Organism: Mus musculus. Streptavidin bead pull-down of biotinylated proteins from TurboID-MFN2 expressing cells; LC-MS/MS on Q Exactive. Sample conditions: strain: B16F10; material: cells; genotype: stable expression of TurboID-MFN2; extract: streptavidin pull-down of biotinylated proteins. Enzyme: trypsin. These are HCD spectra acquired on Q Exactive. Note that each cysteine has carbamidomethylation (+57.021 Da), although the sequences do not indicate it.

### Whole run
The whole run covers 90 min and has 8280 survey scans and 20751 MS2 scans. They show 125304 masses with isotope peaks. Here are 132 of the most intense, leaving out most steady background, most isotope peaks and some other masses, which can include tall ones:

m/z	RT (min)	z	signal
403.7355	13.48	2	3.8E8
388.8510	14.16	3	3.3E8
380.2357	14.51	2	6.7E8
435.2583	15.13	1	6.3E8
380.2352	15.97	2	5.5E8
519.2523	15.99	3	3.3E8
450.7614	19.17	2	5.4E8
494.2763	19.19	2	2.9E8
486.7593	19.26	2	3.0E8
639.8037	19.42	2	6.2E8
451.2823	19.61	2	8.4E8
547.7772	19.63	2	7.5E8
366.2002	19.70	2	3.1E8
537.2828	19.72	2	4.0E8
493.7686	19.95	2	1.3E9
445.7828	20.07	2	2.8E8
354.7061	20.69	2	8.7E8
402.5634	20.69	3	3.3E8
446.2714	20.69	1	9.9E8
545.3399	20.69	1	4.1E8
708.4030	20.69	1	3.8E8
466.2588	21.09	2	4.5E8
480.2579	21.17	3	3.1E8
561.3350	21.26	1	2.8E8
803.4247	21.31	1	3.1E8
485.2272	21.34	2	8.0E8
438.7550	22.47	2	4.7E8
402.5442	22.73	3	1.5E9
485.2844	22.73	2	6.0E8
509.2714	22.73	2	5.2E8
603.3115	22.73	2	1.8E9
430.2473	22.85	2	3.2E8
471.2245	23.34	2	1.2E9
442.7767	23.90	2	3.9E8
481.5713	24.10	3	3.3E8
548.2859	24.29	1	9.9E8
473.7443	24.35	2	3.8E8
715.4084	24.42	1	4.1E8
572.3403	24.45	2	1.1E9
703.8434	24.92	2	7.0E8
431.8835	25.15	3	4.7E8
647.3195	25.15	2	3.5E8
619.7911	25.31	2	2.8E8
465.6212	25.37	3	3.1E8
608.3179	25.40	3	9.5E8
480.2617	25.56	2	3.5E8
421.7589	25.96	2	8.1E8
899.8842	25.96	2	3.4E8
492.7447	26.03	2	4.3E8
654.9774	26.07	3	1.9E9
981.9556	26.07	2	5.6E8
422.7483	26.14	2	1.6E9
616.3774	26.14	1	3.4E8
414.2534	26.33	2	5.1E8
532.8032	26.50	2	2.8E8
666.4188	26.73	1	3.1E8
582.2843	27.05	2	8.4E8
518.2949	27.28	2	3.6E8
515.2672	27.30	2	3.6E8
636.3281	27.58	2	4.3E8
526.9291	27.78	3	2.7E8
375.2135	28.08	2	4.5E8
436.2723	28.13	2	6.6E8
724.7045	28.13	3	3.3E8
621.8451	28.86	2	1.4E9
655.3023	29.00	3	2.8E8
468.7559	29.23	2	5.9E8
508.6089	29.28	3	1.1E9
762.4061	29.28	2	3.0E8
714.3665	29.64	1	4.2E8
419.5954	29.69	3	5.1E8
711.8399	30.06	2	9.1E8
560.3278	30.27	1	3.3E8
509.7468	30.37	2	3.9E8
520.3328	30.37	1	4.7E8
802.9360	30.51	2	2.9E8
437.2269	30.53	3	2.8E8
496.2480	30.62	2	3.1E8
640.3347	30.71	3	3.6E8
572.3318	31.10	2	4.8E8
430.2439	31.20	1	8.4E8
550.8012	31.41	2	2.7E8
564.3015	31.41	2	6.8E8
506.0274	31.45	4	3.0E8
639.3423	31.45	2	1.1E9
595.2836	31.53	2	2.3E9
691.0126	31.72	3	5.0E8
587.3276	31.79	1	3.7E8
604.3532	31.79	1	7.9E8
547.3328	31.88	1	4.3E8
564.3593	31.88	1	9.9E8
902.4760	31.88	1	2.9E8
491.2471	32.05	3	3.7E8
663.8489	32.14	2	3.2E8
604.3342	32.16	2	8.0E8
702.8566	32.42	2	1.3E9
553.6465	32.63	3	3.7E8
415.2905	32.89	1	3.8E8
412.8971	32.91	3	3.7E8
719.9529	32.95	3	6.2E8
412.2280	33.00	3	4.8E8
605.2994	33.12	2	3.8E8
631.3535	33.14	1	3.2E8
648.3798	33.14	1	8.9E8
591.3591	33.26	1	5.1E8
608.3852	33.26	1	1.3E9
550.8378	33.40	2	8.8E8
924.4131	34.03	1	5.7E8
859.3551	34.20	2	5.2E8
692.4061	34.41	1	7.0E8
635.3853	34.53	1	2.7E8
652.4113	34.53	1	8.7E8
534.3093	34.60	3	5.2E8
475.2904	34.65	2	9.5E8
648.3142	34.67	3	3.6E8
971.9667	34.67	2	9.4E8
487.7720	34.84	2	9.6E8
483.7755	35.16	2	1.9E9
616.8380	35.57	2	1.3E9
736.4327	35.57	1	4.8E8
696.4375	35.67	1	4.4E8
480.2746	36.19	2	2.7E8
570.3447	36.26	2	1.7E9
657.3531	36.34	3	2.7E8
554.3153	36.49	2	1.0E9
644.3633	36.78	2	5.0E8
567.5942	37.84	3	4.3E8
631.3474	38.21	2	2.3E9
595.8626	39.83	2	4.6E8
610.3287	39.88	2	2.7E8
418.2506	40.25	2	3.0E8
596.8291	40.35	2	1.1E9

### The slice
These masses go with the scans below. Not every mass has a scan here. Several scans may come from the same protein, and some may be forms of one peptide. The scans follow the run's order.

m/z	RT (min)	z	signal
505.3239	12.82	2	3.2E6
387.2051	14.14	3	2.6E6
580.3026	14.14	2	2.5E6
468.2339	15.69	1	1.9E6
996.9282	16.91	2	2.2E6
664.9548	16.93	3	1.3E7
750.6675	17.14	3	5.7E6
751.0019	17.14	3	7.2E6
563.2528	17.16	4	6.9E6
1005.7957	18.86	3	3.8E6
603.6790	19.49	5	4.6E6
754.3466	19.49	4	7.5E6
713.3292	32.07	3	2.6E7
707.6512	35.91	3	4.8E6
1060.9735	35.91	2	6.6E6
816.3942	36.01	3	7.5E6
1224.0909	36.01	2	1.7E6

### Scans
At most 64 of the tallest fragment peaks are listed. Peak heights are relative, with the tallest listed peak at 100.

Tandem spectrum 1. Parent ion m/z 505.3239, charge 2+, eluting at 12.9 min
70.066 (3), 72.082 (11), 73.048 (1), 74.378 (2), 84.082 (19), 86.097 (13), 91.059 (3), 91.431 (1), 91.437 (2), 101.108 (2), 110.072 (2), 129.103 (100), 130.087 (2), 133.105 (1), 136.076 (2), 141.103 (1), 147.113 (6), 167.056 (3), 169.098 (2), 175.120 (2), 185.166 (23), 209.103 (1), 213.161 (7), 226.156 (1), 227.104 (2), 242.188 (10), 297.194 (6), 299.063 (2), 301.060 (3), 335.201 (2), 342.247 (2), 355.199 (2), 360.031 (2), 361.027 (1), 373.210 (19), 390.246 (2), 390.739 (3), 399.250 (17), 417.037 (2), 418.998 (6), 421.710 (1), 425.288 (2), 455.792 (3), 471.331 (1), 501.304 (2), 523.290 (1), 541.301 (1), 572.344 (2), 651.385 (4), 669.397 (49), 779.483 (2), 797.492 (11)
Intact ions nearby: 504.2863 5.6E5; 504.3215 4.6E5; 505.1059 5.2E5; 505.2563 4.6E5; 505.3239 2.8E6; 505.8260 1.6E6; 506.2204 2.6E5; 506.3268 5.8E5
Candidates, best first:
* VLKPAKPEK - 0.99
Fragment ions:
70.066 immonium P
72.082 immonium V
84.082 immonium K-NH3
86.097 immonium L/I
101.108 immonium K
129.103 y1-H2O
130.087 y1-NH3
141.103 internal PA-CO
147.113 y1
169.098 internal PA
185.166 a2
213.161 b2
226.156 internal KP
227.104 internal PE
242.188 internal LK
297.194 internal KPA
335.201 y6++
355.199 y3-H2O
373.210 y3
390.246 y7-H2O++
390.739 y7-NH3++
399.250 y7++
425.288 internal KPAK
455.792 y8++
501.304 y4
523.290 internal PAKPE
572.344 y5
651.385 y6-H2O
669.397 y6
779.483 y7-H2O
797.492 y7

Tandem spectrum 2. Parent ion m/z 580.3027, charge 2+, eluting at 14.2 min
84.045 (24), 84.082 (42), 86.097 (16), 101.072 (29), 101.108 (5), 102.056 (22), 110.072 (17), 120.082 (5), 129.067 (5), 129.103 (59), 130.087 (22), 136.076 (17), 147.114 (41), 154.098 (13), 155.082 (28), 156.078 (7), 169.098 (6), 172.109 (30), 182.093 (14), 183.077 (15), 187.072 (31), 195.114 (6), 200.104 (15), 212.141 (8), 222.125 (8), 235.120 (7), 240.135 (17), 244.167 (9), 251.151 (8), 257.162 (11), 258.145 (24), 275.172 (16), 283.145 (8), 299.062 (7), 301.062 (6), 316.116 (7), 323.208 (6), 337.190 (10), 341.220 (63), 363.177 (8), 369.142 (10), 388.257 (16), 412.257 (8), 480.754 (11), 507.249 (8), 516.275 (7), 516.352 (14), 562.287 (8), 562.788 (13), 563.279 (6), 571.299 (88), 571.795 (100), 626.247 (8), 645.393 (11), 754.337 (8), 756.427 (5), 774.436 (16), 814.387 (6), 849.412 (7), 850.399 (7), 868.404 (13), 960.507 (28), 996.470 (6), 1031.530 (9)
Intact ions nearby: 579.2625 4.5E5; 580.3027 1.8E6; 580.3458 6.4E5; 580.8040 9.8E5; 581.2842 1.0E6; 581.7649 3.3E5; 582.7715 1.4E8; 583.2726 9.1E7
Candidates, best first:
* QAGEEEKLQK - 0.99
Fragment ions:
84.045 immonium E-H2O
84.082 immonium K-NH3
86.097 immonium L/I
101.072 a1
101.108 immonium K
102.056 immonium E
129.067 internal AG
129.103 y1-H2O
130.087 y1-NH3
147.114 y1
172.109 a2
182.093 b2-H2O
183.077 b2-NH3
187.072 internal GE
200.104 b2
257.162 y2-H2O
258.145 y2-NH3
275.172 y2
316.116 internal GEE
369.142 b4-NH3
388.257 y3
480.754 y8++
507.249 b9++
516.275 y9++
516.352 y4
571.299 precursor-H2O++
571.795 precursor-NH3++
626.247 b6-H2O
645.393 y5
754.337 b7-H2O
756.427 y6-H2O
774.436 y6
868.404 b8-NH3
960.507 y8
996.470 b9-NH3
1031.530 y9

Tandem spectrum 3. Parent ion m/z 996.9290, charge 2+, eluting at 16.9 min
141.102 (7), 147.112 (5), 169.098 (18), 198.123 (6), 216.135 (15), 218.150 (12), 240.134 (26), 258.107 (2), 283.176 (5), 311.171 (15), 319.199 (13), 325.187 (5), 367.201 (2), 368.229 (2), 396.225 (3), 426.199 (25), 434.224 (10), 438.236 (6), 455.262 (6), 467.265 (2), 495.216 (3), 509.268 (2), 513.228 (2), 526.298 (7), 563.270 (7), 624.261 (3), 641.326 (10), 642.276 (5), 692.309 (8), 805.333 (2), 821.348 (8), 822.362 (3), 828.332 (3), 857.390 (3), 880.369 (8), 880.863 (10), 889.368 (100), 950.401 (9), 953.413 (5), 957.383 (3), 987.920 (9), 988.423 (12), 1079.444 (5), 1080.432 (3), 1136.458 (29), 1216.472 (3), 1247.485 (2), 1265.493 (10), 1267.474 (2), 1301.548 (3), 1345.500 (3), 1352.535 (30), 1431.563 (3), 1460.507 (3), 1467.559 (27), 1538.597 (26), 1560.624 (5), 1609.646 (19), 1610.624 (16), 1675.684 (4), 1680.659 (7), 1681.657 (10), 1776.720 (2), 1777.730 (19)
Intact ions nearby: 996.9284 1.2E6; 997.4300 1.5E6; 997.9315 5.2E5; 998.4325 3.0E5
Candidates, best first:
* SKPAAADSEGEEEEEDTAK - 0.99
Fragment ions:
141.102 internal PA-CO
147.112 y1
169.098 internal PA
198.123 b2-H2O
216.135 b2
218.150 y2
240.134 internal PAA
258.107 internal AAD
311.171 internal PAAA
319.199 y3
367.201 b4-NH3
368.229 internal KPAA
426.199 internal PAAAD
434.224 y4
438.236 b5-NH3
455.262 b5
509.268 b6-NH3
513.228 b11-H2O++
526.298 b6
563.270 y5
641.326 b7
642.276 b13-H2O++
692.309 y6
821.348 y7
857.390 b9
880.369 y17-H2O++
880.863 y17-NH3++
889.368 y17++
950.401 y8
953.413 y18++
987.920 precursor-H2O++
988.423 precursor-NH3++
1079.444 y9
1136.458 y10
1247.485 y11-H2O
1265.493 y11
1301.548 b13
1352.535 y12
1467.559 y13
1538.597 y14
1609.646 y15
1680.659 y16
1681.657 y16 M+1
1777.730 y17

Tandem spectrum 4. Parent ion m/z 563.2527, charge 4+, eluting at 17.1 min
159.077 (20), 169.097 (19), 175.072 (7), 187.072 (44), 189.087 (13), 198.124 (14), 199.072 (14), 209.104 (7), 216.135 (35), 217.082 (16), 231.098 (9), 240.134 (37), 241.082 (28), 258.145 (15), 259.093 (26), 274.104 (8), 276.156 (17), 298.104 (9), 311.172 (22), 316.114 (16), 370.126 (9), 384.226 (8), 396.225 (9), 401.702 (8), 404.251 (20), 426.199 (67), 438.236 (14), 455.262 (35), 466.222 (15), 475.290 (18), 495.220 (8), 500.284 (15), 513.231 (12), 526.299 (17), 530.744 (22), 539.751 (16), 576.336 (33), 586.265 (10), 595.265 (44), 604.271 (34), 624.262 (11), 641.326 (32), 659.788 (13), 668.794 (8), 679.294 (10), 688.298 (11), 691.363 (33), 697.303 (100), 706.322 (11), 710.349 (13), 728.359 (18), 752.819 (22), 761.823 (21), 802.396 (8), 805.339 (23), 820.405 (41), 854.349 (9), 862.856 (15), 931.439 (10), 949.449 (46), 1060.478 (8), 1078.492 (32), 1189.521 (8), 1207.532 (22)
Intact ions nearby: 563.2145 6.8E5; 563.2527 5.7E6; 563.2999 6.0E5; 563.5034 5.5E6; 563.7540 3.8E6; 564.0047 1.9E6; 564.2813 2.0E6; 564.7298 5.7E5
Compared with scan 3, this peptide measures about 257.14 Da heavier. Recurring here: scan 3's b2, b5, b6 and b7. Moved by the same mass: that scan's y1 to 404.251 (y3 here), y2 to 475.290 (y4 here), y3 to 576.336 (y5 here), y4 to 691.363 (y6 here), y5 to 820.405 (y7 here).
Candidates, best first:
* SKPAAADSEGEEEEEDTAKEK - 0.99
Fragment ions:
159.077 internal AD-CO
169.097 internal PA
187.072 internal AD
189.087 internal SE-CO
198.124 b2-H2O
199.072 internal SE-H2O
216.135 b2
217.082 internal SE
231.098 internal EE-CO
240.134 internal PAA
241.082 internal EE-H2O
258.145 y2-H2O
259.093 internal EE
274.104 internal ADS
276.156 y2
298.104 internal EGE-H2O
311.172 internal PAAA
316.114 internal EGE
384.226 b4
401.702 y7-H2O++
404.251 y3
426.199 internal PAAAD
438.236 b5-NH3
455.262 b5
466.222 y8-H2O++
475.290 y4
513.231 b11-H2O++
526.299 b6
530.744 y9-H2O++
539.751 y9++
576.336 y5
595.265 y10-H2O++
604.271 y10++
641.326 b7
659.788 y11-H2O++
668.794 y11++
688.298 y12-H2O++
691.363 y6
697.303 y12++
710.349 b8-H2O
728.359 b8
752.819 y13-H2O++
761.823 y13++
802.396 y7-H2O
805.339 y14++
820.405 y7
854.349 y15-NH3++
862.856 y15++
931.439 y8-H2O
949.449 y8
1060.478 y9-H2O
1078.492 y9
1189.521 y10-H2O
1207.532 y10

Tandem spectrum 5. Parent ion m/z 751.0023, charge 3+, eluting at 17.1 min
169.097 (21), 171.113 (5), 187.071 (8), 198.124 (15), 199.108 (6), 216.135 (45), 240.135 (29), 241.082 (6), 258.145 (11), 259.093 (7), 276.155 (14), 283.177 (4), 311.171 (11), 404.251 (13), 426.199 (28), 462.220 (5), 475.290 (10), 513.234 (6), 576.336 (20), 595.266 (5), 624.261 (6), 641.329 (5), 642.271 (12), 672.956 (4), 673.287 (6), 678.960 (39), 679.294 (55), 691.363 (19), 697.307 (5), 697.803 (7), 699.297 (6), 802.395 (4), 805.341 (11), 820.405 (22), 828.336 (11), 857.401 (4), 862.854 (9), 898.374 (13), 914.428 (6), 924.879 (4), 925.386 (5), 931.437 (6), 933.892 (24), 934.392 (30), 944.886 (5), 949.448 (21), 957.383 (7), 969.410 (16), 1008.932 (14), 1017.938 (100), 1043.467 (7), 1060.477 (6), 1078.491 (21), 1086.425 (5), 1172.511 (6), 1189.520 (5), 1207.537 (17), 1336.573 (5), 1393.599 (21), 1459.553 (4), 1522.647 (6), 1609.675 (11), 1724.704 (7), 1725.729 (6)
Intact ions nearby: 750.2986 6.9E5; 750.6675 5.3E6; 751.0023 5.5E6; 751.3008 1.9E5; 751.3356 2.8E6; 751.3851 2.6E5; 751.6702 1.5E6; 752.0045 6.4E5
Candidates, best first:
* SKPAAADSEGEEEEEDTAKEK isolated at M+1 - 0.99
Fragment ions:
169.097 internal PA
187.071 internal AD
198.124 b2-H2O
199.108 b2-NH3
216.135 b2
240.135 internal PAA
241.082 internal EE-H2O
258.145 y2-H2O
259.093 internal EE
276.155 y2
311.171 internal PAAA
404.251 y3
426.199 internal PAAAD
475.290 y4
513.234 b11-H2O++
576.336 y5
595.266 y10-H2O++
641.329 b7
642.271 b13-H2O++
678.960 y19+++
679.294 y19+++ M+1
691.363 y6
697.307 y12++
802.395 y7-H2O
805.341 y14++
820.405 y7
857.401 b9
862.854 y15++
898.374 y16++
914.428 b10
924.879 y17-H2O++
925.386 y17-NH3++
931.437 y8-H2O
933.892 y17++
934.392 y17++ M+1
949.448 y8
969.410 y18++
1008.932 y19-H2O++
1017.938 y19++
1043.467 b11
1060.477 y9-H2O
1078.491 y9
1172.511 b12
1189.520 y10-H2O
1207.537 y10
1336.573 y11
1393.599 y12
1522.647 y13
1609.675 y14
1724.704 y15

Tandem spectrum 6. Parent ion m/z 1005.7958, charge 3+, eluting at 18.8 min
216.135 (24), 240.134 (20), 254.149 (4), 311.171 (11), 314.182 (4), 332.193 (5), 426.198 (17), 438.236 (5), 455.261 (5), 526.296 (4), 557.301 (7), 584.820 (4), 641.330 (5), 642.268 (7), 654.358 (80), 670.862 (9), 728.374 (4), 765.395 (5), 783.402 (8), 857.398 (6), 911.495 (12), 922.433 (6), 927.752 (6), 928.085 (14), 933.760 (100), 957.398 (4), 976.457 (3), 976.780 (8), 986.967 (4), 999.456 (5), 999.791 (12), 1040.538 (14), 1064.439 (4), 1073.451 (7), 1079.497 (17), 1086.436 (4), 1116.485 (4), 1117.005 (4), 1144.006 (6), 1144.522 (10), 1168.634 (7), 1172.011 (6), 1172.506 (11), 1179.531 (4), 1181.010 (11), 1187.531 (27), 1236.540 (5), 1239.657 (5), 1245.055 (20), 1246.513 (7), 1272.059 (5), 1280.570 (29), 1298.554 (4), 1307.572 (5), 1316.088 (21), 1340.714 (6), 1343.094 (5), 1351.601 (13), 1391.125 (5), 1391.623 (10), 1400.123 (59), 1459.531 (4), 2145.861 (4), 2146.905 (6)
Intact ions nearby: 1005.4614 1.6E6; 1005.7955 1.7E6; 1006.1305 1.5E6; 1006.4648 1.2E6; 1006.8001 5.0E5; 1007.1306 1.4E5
Candidates, best first:
* SKPAAADSEGEEEEEDTAKEKEPPQQGK isolated at M+1 - 0.99
Fragment ions:
216.135 b2
240.134 internal PAA
311.171 internal PAAA
314.182 y3-H2O
332.193 y3
426.198 internal PAAAD
438.236 b5-NH3
455.261 b5
526.296 b6
557.301 y5
584.820 y10++
641.330 b7
642.268 b13-H2O++
654.358 y6
670.862 y12++
728.374 y13++
765.395 y7-H2O
783.402 y7
857.398 b9
911.495 y8
976.457 y27+++
999.456 precursor-H2O+++
999.791 precursor-NH3+++
1040.538 y9
1079.497 y19++
1116.485 b21++
1144.006 y20++
1168.634 y10
1172.011 b22-H2O++
1172.506 b12
1181.010 b22++
1187.531 y21++
1236.540 y22-NH3++
1239.657 y11
1245.055 y22++
1272.059 y23-NH3++
1280.570 y23++
1307.572 y24-NH3++
1316.088 y24++
1340.714 y12
1343.094 y25-NH3++
1351.601 y25++
1391.125 y26-H2O++
1391.623 y26-NH3++
1400.123 y26++

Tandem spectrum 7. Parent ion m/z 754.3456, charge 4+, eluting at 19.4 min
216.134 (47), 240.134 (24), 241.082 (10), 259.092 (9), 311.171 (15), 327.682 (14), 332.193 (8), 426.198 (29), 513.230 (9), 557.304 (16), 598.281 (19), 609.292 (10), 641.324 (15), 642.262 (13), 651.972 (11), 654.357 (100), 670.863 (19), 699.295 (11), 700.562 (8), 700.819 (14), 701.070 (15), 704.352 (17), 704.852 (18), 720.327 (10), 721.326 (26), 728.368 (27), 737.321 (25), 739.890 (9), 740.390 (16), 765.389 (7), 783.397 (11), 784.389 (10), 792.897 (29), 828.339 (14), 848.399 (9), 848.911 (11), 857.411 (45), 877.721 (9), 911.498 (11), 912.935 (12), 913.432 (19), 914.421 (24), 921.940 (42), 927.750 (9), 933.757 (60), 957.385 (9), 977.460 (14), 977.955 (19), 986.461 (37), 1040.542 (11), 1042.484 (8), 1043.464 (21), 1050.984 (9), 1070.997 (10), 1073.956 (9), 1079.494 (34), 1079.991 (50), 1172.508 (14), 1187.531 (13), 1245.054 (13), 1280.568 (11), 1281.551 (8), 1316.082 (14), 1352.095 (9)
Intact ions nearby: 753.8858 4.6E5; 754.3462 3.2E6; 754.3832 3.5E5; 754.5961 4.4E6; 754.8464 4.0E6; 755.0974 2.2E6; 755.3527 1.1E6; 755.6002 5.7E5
Against scan 4, this peptide measures about 764.37 Da heavier. Recurring here: scan 4's b2 and b7. Shifted by that mass, divided by the ion's charge: that scan's y2 to 1040.542 (y9 here), y9++ to 921.940 (y16++ here), y10++ to 986.461 (y17++ here), y11++ to 1050.984 (y18++ here), y12++ to 1079.494 (y19++ here).
Candidates, best first:
* SKPAAADSEGEEEEEDTAKEKEPPQQGK - 0.99
Fragment ions:
216.134 b2
240.134 internal PAA
241.082 internal EE-H2O
259.092 internal EE
311.171 internal PAAA
327.682 y6++
332.193 y3
426.198 internal PAAAD
513.230 b11-H2O++
557.304 y5
641.324 b7
654.357 y6
670.863 y12++
700.562 y26++++
700.819 y26++++ M+1
701.070 y26++++ M+2
765.389 y7-H2O
783.397 y7
784.389 y14-NH3++
792.897 y14++
848.911 y15-NH3++
877.721 y24+++
911.498 y8
912.935 y16-H2O++
913.432 y16-NH3++
914.421 b10
921.940 y16++
933.757 y26+++
977.460 y17-H2O++
977.955 y17-NH3++
986.461 y17++
1040.542 y9
1043.464 b11
1050.984 y18++
1079.494 y19++
1079.991 y19++ M+1
1172.508 b12
1187.531 y21++
1245.054 y22++
1280.568 y23++
1316.082 y24++

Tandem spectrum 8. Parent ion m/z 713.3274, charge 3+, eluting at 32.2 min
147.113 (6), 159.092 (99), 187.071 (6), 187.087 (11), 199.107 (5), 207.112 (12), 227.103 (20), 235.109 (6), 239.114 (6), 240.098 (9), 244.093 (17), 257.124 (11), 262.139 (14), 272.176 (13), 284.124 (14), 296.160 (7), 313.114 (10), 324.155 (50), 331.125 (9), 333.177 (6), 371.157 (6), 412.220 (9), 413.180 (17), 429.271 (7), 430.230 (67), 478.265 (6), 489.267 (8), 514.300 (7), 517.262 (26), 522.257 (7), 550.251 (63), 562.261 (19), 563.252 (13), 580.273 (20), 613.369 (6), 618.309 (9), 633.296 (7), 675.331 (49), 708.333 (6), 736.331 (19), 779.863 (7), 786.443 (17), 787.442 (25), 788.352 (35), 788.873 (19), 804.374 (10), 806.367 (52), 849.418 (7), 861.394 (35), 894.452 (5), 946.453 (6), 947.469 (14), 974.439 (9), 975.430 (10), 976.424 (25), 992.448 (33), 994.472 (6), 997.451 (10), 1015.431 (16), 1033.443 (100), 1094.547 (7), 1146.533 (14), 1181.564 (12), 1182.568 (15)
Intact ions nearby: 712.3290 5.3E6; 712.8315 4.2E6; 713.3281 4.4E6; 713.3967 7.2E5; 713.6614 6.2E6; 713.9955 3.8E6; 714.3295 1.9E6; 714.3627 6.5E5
Candidates, best first:
* QQPPEPEWIGDGEGTSPADK - 0.99
Fragment ions:
147.113 y1
159.092 immonium W
187.071 internal GE
199.107 internal PE-CO
227.103 internal PE
239.114 b2-H2O
240.098 b2-NH3
244.093 internal GEG
257.124 b2
262.139 y2
284.124 internal PAD
324.155 internal PPE
333.177 y3
371.157 internal SPAD
412.220 y4-H2O
413.180 internal PEW
430.230 y4
517.262 y5
550.251 internal PPEPE
562.261 b5-H2O
563.252 b5-NH3
580.273 b5
618.309 y6
675.331 y7
736.331 internal PPEPEW
788.352 b7-H2O
804.374 y8
806.367 b7
861.394 y9
974.439 b8-H2O
975.430 b8-NH3
976.424 y10
992.448 b8
1015.431 y11-H2O
1033.443 y11
1146.533 y12

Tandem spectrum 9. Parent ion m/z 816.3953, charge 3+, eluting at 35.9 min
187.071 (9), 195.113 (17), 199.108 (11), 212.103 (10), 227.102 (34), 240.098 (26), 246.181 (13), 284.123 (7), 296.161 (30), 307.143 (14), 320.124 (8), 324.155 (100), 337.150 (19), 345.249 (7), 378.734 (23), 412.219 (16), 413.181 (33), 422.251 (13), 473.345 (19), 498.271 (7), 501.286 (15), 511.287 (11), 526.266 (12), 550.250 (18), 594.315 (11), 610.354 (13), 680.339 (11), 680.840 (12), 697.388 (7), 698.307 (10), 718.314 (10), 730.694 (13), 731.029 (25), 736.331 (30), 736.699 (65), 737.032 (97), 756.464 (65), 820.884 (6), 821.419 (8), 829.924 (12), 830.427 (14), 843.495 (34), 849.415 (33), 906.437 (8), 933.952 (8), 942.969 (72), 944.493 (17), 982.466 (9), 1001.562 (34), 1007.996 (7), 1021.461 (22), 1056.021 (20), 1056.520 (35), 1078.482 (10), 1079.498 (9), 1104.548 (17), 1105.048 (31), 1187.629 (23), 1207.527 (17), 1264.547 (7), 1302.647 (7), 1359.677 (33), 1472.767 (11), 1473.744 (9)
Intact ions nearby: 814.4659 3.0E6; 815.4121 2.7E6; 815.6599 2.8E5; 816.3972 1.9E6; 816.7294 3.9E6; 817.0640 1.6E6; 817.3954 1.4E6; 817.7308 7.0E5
Candidates, best first:
* [Gln->pyro-Glu]-QQPPEPEWIGDGEGTSPADKVVK - 0.99
Fragment ions:
212.103 a2
240.098 b2
246.181 y2
284.123 internal PAD
320.124 b3-NH3
324.155 internal PPE
337.150 b3
345.249 y3
378.734 y7++
412.219 internal PADK
413.181 internal PEW
422.251 y8++
473.345 y4
501.286 y10++
511.287 internal PADKV
526.266 internal PEWI
550.250 internal PPEPE
594.315 y12++
610.354 internal PADKVV
680.339 y14++
680.840 y14++ M+1
736.331 internal PPEPEW
736.699 y21+++
737.032 y21+++ M+1
756.464 y7
821.419 y16-NH3++
829.924 y16++
830.427 y16++ M+1
843.495 y8
942.969 y18++
1001.562 y10
1056.021 y20++
1056.520 y20++ M+1
1104.548 y21++
1105.048 y21++ M+1
1187.629 y12
1302.647 y13
1359.677 y14
1472.767 y15

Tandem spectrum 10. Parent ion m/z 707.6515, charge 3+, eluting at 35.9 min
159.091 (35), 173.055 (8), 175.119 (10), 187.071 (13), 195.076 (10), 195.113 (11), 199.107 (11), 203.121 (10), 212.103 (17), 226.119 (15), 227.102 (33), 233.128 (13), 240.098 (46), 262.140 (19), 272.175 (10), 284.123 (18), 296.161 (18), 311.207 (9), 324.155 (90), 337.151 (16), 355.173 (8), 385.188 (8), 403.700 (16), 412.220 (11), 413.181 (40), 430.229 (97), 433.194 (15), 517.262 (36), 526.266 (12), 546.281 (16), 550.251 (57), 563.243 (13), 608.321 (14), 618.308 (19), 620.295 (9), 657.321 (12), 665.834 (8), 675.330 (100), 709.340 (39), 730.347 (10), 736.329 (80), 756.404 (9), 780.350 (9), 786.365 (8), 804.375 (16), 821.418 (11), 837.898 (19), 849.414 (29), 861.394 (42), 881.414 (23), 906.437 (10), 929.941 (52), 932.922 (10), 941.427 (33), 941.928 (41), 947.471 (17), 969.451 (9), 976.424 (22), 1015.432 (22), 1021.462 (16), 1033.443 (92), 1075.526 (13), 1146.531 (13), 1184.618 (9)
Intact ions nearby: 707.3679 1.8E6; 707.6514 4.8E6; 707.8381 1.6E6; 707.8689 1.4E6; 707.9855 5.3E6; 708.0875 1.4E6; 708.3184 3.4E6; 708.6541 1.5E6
Relative to scan 8, this peptide measures about 17.03 Da lighter. Recurring here: scan 8's y5, y6, y7, y8, y9, y10, y11 and y12. Shifted by that mass: that scan's b2 to 240.098, b5 to 563.243.
Candidates, best first:
* [Gln->pyro-Glu]-QQPPEPEWIGDGEGTSPADK - 0.99
Fragment ions:
159.091 immonium W
173.055 internal GD
187.071 internal GE
195.113 internal PP
199.107 internal PE-CO
212.103 a2
226.119 internal QP
227.102 internal PE
240.098 b2
262.140 y2
284.123 internal PAD
324.155 internal PPE
337.151 b3
412.220 y4-H2O
413.181 internal PEW
430.229 y4
517.262 y5
526.266 internal PEWI
550.251 internal PPEPE
563.243 b5
618.308 y6
657.321 y7-H2O
675.330 y7
736.329 internal PPEPEW
786.365 y8-H2O
804.375 y8
861.394 y9
932.922 y18-NH3++
941.427 y18++
941.928 y18++ M+1
976.424 y10
1015.432 y11-H2O
1033.443 y11
1146.531 y12

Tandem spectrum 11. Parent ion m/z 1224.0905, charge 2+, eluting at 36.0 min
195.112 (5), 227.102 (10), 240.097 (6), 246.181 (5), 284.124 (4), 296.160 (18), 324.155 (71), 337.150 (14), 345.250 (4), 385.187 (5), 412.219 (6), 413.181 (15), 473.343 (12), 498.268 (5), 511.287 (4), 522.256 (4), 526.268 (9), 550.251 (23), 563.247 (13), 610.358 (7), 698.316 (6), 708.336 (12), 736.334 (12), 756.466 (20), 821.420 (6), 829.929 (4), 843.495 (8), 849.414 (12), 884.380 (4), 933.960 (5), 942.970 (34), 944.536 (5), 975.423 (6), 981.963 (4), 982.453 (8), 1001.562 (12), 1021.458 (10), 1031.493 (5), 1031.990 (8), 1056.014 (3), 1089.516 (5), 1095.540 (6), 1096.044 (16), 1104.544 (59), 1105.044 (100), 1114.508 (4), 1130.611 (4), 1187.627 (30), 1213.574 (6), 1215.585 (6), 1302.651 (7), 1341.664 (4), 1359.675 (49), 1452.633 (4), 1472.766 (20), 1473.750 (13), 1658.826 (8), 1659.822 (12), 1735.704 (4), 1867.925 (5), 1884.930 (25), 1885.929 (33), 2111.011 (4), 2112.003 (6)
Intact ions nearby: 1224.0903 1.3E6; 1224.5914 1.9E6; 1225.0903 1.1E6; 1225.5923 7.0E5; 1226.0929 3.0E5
The same neutral mass as scan 9, at another charge and at about the same time. Shared peaks include that scan's y12, y13, y14, y15, y16++, y18++, y20++ and y21++.
Candidates, best first:
* [Gln->pyro-Glu]-QQPPEPEWIGDGEGTSPADKVVK - 0.99
Fragment ions:
195.112 internal PP
227.102 internal PE
240.097 b2
246.181 y2
284.124 internal PAD
324.155 internal PPE
337.150 b3
345.250 y3
412.219 internal PADK
413.181 internal PEW
473.343 y4
511.287 internal PADKV
526.268 internal PEWI
550.251 internal PPEPE
563.247 b5
610.358 internal PADKVV
698.316 internal PEWIGD
736.334 internal PPEPEW
756.466 y7
821.420 y16-NH3++
829.929 y16++
843.495 y8
933.960 y18-H2O++
942.970 y18++
944.536 y9
975.423 b8
1001.562 y10
1056.014 y20++
1095.540 y21-H2O++
1096.044 y21-NH3++
1104.544 y21++
1105.044 y21++ M+1
1130.611 y11
1187.627 y12
1215.585 precursor-NH3++
1302.651 y13
1341.664 y14-H2O
1359.675 y14
1472.766 y15
1658.826 y16
1659.822 y16 M+1
1867.925 y18-NH3
1884.930 y18
1885.929 y18 M+1
2111.011 y20
2112.003 y20 M+1

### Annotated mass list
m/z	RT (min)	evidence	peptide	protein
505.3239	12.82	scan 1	VLKPAKPEK	Abcf1
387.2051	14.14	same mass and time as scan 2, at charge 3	QAGEEEKLQK	Abcf1
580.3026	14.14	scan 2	QAGEEEKLQK	Abcf1
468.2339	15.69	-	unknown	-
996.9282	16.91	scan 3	SKPAAADSEGEEEEEDTAK	Abcf1
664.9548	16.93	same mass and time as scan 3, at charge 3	SKPAAADSEGEEEEEDTAK	Abcf1
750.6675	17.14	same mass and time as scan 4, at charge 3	SKPAAADSEGEEEEEDTAKEK	Abcf1
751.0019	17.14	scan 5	SKPAAADSEGEEEEEDTAKEK isolated at M+1	Abcf1
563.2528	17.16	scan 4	SKPAAADSEGEEEEEDTAKEK	Abcf1
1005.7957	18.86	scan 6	SKPAAADSEGEEEEEDTAKEKEPPQQGK isolated at M+1	Abcf1
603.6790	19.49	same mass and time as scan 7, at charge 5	SKPAAADSEGEEEEEDTAKEKEPPQQGK	Abcf1
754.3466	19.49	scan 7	SKPAAADSEGEEEEEDTAKEKEPPQQGK	Abcf1
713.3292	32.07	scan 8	QQPPEPEWIGDGEGTSPADK	Abcf1
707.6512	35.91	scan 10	[Gln->pyro-Glu]-QQPPEPEWIGDGEGTSPADK	Abcf1
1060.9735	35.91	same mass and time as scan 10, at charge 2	[Gln->pyro-Glu]-QQPPEPEWIGDGEGTSPADK	Abcf1
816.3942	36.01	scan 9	[Gln->pyro-Glu]-QQPPEPEWIGDGEGTSPADKVVK	Abcf1
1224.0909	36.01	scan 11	[Gln->pyro-Glu]-QQPPEPEWIGDGEGTSPADKVVK	Abcf1

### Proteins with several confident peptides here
- Scans 1, 2, 3, 4, 5, 6, 7, 8, 9, 10 and 11: 7 peptides of ATP-binding cassette sub-family F member 1 (Abcf1, Q6P542). These scans cover residues 7-29, 51-60, 149-157 and 187-214 of its 837 residues.